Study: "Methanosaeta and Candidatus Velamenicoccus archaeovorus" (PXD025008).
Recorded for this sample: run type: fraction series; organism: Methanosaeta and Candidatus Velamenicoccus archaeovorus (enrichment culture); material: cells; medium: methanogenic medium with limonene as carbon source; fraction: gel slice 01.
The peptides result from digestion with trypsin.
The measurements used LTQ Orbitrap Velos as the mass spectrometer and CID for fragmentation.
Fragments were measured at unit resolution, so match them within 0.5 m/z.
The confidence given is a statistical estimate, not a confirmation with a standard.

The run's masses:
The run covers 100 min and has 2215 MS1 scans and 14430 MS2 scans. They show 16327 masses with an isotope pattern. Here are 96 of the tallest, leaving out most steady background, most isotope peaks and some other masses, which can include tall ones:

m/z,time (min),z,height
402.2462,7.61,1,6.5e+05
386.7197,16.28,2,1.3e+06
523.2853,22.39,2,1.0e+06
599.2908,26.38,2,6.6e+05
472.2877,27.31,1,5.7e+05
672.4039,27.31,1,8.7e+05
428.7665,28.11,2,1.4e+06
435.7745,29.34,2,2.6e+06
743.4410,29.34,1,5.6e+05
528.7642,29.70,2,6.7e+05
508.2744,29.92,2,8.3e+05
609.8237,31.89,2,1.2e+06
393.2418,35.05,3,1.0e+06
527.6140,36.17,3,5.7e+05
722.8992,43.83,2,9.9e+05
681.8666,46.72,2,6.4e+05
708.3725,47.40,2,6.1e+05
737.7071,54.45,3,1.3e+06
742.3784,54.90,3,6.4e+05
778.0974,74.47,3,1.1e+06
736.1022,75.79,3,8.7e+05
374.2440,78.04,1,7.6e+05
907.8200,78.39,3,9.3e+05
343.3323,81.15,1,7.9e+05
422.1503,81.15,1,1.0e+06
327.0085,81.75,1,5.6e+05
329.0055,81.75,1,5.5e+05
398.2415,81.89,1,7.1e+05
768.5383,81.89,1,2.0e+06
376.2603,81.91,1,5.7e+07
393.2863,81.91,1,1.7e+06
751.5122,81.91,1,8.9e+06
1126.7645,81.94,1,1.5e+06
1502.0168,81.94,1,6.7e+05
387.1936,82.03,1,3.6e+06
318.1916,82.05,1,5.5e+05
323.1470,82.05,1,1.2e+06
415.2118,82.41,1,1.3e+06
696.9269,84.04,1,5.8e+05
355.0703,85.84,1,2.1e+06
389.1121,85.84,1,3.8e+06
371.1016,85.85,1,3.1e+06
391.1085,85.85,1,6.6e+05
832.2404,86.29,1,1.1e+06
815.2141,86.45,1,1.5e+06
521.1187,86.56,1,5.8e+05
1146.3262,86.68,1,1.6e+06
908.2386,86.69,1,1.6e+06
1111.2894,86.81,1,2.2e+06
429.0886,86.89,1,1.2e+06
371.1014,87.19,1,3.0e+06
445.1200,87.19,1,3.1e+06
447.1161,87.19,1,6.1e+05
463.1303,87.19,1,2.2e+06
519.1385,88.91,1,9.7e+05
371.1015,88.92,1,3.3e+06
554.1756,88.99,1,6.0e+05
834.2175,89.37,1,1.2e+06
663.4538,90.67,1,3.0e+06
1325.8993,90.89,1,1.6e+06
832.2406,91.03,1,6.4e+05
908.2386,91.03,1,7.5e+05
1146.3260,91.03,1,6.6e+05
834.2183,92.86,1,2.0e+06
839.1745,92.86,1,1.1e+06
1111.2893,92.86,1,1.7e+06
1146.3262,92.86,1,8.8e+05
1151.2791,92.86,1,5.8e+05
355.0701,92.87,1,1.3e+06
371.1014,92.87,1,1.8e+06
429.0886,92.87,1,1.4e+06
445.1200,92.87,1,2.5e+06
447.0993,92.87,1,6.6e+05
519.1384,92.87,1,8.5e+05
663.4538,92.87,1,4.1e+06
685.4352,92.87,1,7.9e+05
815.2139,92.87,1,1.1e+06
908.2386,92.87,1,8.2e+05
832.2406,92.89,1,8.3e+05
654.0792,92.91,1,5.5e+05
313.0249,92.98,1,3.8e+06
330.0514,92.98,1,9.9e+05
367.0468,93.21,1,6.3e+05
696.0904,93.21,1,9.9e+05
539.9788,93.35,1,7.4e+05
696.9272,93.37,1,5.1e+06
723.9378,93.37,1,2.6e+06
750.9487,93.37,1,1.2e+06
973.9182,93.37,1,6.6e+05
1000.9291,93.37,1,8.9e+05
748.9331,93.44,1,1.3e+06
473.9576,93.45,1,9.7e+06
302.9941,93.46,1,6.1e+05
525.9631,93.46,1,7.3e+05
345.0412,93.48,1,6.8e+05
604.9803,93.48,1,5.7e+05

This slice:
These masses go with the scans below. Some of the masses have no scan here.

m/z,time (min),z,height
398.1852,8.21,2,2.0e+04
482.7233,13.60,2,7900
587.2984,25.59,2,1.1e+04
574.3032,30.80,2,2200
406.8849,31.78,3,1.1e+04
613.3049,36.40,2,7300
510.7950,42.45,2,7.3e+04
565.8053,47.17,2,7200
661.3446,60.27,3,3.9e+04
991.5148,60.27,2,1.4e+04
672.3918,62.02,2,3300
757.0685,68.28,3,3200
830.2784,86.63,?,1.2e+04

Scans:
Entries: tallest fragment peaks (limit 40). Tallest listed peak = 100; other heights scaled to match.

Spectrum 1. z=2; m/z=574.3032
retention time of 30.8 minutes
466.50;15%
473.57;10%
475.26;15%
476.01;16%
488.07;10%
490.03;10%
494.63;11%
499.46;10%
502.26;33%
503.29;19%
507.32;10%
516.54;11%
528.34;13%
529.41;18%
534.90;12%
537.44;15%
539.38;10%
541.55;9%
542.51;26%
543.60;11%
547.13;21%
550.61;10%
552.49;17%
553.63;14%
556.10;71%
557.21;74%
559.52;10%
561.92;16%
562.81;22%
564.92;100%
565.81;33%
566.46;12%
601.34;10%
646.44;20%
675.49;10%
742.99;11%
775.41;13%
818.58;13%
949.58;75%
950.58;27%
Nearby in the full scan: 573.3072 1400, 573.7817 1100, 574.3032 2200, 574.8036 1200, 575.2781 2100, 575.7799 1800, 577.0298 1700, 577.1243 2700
Annotation: 502.26 y4 | 601.34 y5 | 949.58 y8 | 547.13 b5 | 646.44 b6 | 529.41 b5-H2O | 564.92 prec-H2O++ | 950.58 y8 M+1
Proposed peptides:
#1 VVFSNVPEEK	90%

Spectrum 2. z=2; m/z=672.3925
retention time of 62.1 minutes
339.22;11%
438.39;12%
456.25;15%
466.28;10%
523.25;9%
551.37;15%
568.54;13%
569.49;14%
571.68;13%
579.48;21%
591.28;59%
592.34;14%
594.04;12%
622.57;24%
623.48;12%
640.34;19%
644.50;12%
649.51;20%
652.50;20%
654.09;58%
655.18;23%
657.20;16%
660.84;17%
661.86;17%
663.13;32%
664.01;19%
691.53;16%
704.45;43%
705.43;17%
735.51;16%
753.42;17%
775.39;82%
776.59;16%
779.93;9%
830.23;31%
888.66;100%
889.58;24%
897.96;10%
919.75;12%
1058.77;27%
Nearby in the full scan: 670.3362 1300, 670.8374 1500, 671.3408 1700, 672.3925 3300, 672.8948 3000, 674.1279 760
Annotation: 591.28 y5 | 704.45 y6 | 775.39 y7 | 888.66 y8 | 579.48 y11++ | 456.25 b5 | 569.49 b6 | 640.34 b7 | 753.42 b8 | 551.37 b6-H2O | 735.51 b8-H2O | 663.13 prec-H2O++ | 592.34 y5 M+1 | 705.43 y6 M+1 | 776.59 y7 M+1 | 889.58 y8 M+1
Proposed peptides:
#1 VSVGIIALN[Deamidated]DTLK	90%

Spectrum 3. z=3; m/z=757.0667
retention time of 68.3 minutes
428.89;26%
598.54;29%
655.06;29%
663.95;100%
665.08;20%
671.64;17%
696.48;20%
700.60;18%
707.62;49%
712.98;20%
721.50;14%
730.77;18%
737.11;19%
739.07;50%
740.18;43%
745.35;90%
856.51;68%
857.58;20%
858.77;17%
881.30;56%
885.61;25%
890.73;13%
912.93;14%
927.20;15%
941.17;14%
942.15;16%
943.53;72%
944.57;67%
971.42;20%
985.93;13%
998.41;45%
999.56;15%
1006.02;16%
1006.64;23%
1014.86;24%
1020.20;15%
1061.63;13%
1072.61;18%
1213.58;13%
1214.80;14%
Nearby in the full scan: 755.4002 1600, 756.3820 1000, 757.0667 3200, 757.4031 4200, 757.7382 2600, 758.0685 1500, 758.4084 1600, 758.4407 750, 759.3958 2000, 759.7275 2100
Annotation: 856.51 y7 | 428.89 y7++ | 943.53 y8 | 971.42 y18++ | 1014.86 y19++ | 1213.58 b12 | 663.95 b13++ | 707.62 b14++ | 598.54 b12-H2O++ | 655.06 b13-H2O++ | 998.41 b10 or b19++ | 857.58 y7 M+1
Proposed peptides:
#1 LQSGADVDVITNLSPEELIQK	90%

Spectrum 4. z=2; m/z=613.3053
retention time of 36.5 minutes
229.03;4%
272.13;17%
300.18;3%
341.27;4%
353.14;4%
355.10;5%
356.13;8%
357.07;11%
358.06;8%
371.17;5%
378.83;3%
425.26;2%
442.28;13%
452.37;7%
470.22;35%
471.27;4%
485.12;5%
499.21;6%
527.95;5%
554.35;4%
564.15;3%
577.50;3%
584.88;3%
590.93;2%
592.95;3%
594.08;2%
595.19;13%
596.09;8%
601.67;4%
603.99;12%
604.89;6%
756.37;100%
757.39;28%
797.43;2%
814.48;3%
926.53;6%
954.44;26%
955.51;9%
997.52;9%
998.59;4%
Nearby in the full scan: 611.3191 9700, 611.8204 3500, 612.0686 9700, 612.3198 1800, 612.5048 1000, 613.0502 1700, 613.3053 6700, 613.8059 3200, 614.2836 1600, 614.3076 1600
Annotation: none made
Proposed peptides: no peptide assigned

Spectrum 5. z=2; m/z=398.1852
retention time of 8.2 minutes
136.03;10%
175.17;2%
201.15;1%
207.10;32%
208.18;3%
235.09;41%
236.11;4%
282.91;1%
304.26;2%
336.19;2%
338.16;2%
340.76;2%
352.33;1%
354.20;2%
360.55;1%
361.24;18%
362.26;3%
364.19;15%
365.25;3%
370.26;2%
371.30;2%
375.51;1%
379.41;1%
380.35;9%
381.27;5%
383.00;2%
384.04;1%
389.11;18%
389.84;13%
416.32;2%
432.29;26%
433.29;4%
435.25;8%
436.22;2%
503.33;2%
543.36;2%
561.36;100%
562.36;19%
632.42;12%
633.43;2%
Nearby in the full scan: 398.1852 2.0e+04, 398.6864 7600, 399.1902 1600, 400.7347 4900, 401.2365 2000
Annotation: 175.17 y1 | 304.26 y2 | 361.24 y3 | 432.29 y4 | 561.36 y5 | 632.42 y6 | 235.09 b2 | 364.19 b3 | 435.25 b4 | 543.36 y5-H2O | 207.10 a2 | 389.11 prec-H2O++ | 362.26 y3 M+1 | 365.25 b3 M+1 | 433.29 y4 M+1 | 436.22 b4 M+1 | 562.36 y5 M+1 | 633.43 y6 M+1
Proposed peptides:
#1 YAEAGQ[Deamidated]R	99%

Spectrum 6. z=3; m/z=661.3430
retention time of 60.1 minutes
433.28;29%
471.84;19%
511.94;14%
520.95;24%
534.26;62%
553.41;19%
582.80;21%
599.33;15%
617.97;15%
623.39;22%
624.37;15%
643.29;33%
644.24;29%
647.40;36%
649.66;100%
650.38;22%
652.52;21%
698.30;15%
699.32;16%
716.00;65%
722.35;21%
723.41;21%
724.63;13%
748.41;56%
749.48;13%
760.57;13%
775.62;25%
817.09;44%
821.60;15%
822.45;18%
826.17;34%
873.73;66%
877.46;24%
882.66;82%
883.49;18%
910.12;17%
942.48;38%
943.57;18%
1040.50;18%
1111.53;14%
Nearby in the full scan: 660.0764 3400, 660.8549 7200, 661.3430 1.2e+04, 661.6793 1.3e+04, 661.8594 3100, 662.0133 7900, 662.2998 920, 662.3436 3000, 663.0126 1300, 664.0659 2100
Annotation: 433.28 y4 | 534.26 y5 | 647.40 y6 | 748.41 y7 | 877.46 y8 | 1040.50 y9 | 520.95 y9++ | 1111.53 y10 | 826.17 y15++ | 882.66 y16++ | 942.48 b9 | 471.84 b9++ | 553.41 b10++ | 617.97 b11++ | 775.62 b14++ | 511.94 y9-H2O++ | 652.52 y12-H2O++ | 643.29 b6-H2O | 716.00 b13-H2O++ | 749.48 y7 M+1 | 943.57 b9 M+1
Proposed peptides:
#1 AFINTNPLAYETITQSAK	99%

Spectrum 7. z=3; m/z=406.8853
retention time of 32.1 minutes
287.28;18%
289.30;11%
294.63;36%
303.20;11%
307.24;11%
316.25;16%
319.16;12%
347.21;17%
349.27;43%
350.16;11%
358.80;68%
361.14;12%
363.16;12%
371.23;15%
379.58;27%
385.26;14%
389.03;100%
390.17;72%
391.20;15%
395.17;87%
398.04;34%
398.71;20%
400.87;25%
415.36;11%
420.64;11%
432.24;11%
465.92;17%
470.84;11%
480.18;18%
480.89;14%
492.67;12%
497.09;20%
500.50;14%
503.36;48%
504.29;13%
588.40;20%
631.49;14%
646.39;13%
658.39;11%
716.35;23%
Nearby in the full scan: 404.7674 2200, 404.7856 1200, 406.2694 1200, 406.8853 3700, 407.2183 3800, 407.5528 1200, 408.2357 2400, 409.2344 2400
Annotation: 389.03 y3 | 716.35 y6 | 358.80 y6++ | 415.36 y7++ | 503.36 b4 | 371.23 y3-H2O | 504.29 b4 M+1
Proposed peptides:
#1 LM[Oxidation]ELDVLNQK	75%

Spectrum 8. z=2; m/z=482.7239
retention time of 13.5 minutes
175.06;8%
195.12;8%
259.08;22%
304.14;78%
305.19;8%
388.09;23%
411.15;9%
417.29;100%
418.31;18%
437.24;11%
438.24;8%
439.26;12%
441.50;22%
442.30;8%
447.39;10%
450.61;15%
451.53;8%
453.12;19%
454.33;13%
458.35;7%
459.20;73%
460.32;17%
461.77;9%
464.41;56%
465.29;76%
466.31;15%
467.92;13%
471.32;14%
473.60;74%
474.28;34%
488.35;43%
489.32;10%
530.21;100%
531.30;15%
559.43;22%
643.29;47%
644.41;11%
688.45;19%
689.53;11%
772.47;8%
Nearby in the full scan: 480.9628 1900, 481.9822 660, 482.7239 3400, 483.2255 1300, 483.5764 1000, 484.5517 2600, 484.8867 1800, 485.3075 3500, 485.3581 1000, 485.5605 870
Annotation: 175.06 y1 | 304.14 y2 | 417.29 y3 | 488.35 y4 | 559.43 y5 | 688.45 y6 | 471.32 y4-NH3 | 259.08 b2-H2O | 388.09 b3-H2O | 459.20 b4-H2O | 530.21 b5-H2O | 643.29 b6-H2O | 772.47 b7-H2O | 473.60 prec-H2O++ | 418.31 y3 M+1 | 460.32 b4-H2O M+1 | 489.32 y4 M+1 | 531.30 b5-H2O M+1 | 644.41 b6-H2O M+1 | 689.53 y6 M+1
Proposed peptides:
#1 EM[Oxidation]EAAIER	99%

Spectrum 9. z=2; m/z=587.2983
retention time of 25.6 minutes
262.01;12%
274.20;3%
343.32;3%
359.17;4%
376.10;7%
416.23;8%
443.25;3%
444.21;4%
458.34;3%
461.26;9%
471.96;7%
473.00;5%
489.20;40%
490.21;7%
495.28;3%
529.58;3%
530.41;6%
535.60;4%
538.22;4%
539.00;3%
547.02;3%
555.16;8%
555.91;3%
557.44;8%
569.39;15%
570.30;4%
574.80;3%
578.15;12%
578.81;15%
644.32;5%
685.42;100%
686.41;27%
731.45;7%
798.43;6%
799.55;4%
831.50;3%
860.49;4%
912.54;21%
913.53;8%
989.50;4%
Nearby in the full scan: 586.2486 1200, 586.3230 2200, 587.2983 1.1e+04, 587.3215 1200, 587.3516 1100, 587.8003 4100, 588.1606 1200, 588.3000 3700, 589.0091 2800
Annotation: 685.42 y7 | 343.32 y7++ | 798.43 y8 | 912.54 y9 | 530.41 y10++ | 262.01 b2 | 376.10 b3 | 489.20 b4 | 443.25 y4-NH3 | 359.17 b3-NH3 | 461.26 a4 | 578.15 prec-H2O++ | 490.21 b4 M+1 | 686.41 y7 M+1 | 799.55 y8 M+1 | 913.53 y9 M+1
Proposed peptides:
#1 NM[Oxidation]NIPAGALEK	90%

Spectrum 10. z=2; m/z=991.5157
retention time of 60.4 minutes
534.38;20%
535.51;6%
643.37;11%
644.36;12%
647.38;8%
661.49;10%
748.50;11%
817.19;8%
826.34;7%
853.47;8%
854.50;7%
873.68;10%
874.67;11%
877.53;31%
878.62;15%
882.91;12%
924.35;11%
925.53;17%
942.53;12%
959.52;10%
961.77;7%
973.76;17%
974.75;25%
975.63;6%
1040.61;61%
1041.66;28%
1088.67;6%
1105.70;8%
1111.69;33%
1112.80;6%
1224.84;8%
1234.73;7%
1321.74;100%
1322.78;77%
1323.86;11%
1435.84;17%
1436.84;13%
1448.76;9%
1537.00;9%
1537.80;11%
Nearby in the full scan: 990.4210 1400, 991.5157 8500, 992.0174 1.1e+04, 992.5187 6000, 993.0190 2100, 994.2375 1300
The same neutral mass as scan 6, at another charge and at about the same time. Recurring here: scan 6's b9, y5, y6, y7, y8, y9, y10 and y15++.
Annotation: 534.38 y5 | 647.38 y6 | 748.50 y7 | 877.53 y8 | 1040.61 y9 | 1111.69 y10 | 1224.84 y11 | 1321.74 y12 | 1435.84 y13 | 1537.00 y14 | 826.34 y15++ | 661.49 b6 | 942.53 b9 | 1105.70 b10 | 1234.73 b11 | 1448.76 b13 | 817.19 y15-H2O++ | 873.68 y16-H2O++ | 643.37 b6-H2O | 644.36 b6-NH3 | 853.47 b8-H2O | 925.53 b9-NH3 | 1088.67 b10-NH3 | 535.51 y5 M+1 | 878.62 y8 M+1 | 1041.66 y9 M+1 | 1112.80 y10 M+1 | 1322.78 y12 M+1 | 1436.84 y13 M+1
Proposed peptides:
#1 AFINTNPLAYETITQSAK	99%

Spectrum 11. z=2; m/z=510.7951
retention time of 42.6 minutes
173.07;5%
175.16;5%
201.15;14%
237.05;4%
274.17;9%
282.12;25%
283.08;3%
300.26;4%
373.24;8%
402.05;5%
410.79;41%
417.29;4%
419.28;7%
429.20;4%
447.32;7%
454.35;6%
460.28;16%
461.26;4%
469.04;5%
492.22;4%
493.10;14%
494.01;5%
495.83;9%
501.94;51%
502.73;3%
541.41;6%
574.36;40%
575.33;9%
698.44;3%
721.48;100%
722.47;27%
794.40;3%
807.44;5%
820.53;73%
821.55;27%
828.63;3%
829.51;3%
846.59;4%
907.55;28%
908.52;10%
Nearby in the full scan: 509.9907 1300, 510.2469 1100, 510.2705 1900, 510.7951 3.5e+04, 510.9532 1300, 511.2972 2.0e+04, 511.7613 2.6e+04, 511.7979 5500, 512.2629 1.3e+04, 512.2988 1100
Annotation: 175.16 y1 | 274.17 y2 | 373.24 y3 | 460.28 y4 | 574.36 y5 | 721.48 y6 | 820.53 y7 | 410.79 y7++ | 907.55 y8 | 454.35 y8++ | 201.15 b2 | 300.26 b3 | 447.32 b4 | 846.59 b8 | 282.12 b3-H2O | 429.20 b4-H2O | 828.63 b8-H2O | 829.51 b8-NH3 | 173.07 a2 | 419.28 a4 | 501.94 prec-H2O++ | 461.26 y4 M+1 | 575.33 y5 M+1 | 722.47 y6 M+1 | 821.55 y7 M+1 | 908.52 y8 M+1
Proposed peptides:
#1 ISVFNSVVR	99%

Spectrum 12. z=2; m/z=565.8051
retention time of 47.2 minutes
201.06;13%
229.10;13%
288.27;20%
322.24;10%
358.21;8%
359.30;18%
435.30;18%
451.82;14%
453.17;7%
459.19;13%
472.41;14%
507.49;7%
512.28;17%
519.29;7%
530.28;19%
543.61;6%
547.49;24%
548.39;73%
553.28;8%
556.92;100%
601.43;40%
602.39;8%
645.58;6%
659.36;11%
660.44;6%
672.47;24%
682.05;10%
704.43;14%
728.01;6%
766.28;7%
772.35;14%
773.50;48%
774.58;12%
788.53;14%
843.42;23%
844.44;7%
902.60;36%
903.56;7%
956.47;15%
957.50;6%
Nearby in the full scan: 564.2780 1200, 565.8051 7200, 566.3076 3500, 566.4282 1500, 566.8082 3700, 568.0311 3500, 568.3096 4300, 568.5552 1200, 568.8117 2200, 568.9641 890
Annotation: 288.27 y2 | 359.30 y3 | 472.41 y4 | 601.43 y5 | 672.47 y6 | 773.50 y7 | 902.60 y8 | 451.82 y8++ | 229.10 b2 | 358.21 b3 | 459.19 b4 | 530.28 b5 | 659.36 b6 | 772.35 b7 | 843.42 b8 | 956.47 b9 | 512.28 b5-H2O | 201.06 a2 | 556.92 prec-H2O++ | 602.39 y5 M+1 | 660.44 b6 M+1 | 774.58 y7 M+1 | 844.44 b8 M+1 | 903.56 y8 M+1 | 957.50 b9 M+1
Proposed peptides:
#1 DLETAELAIR	99%

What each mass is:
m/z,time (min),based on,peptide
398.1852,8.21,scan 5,YAEAGQ[Deamidated]R
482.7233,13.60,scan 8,EM[Oxidation]EAAIER
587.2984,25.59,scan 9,NM[Oxidation]NIPAGALEK
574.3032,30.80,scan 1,VVFSNVPEEK
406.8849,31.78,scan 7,LM[Oxidation]ELDVLNQK (uncertain)
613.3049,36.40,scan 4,unassigned
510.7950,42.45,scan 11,ISVFNSVVR
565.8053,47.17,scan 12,DLETAELAIR
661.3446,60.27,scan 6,AFINTNPLAYETITQSAK
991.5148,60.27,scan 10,AFINTNPLAYETITQSAK
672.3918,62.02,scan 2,VSVGIIALN[Deamidated]DTLK
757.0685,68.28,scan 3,LQSGADVDVITNLSPEELIQK
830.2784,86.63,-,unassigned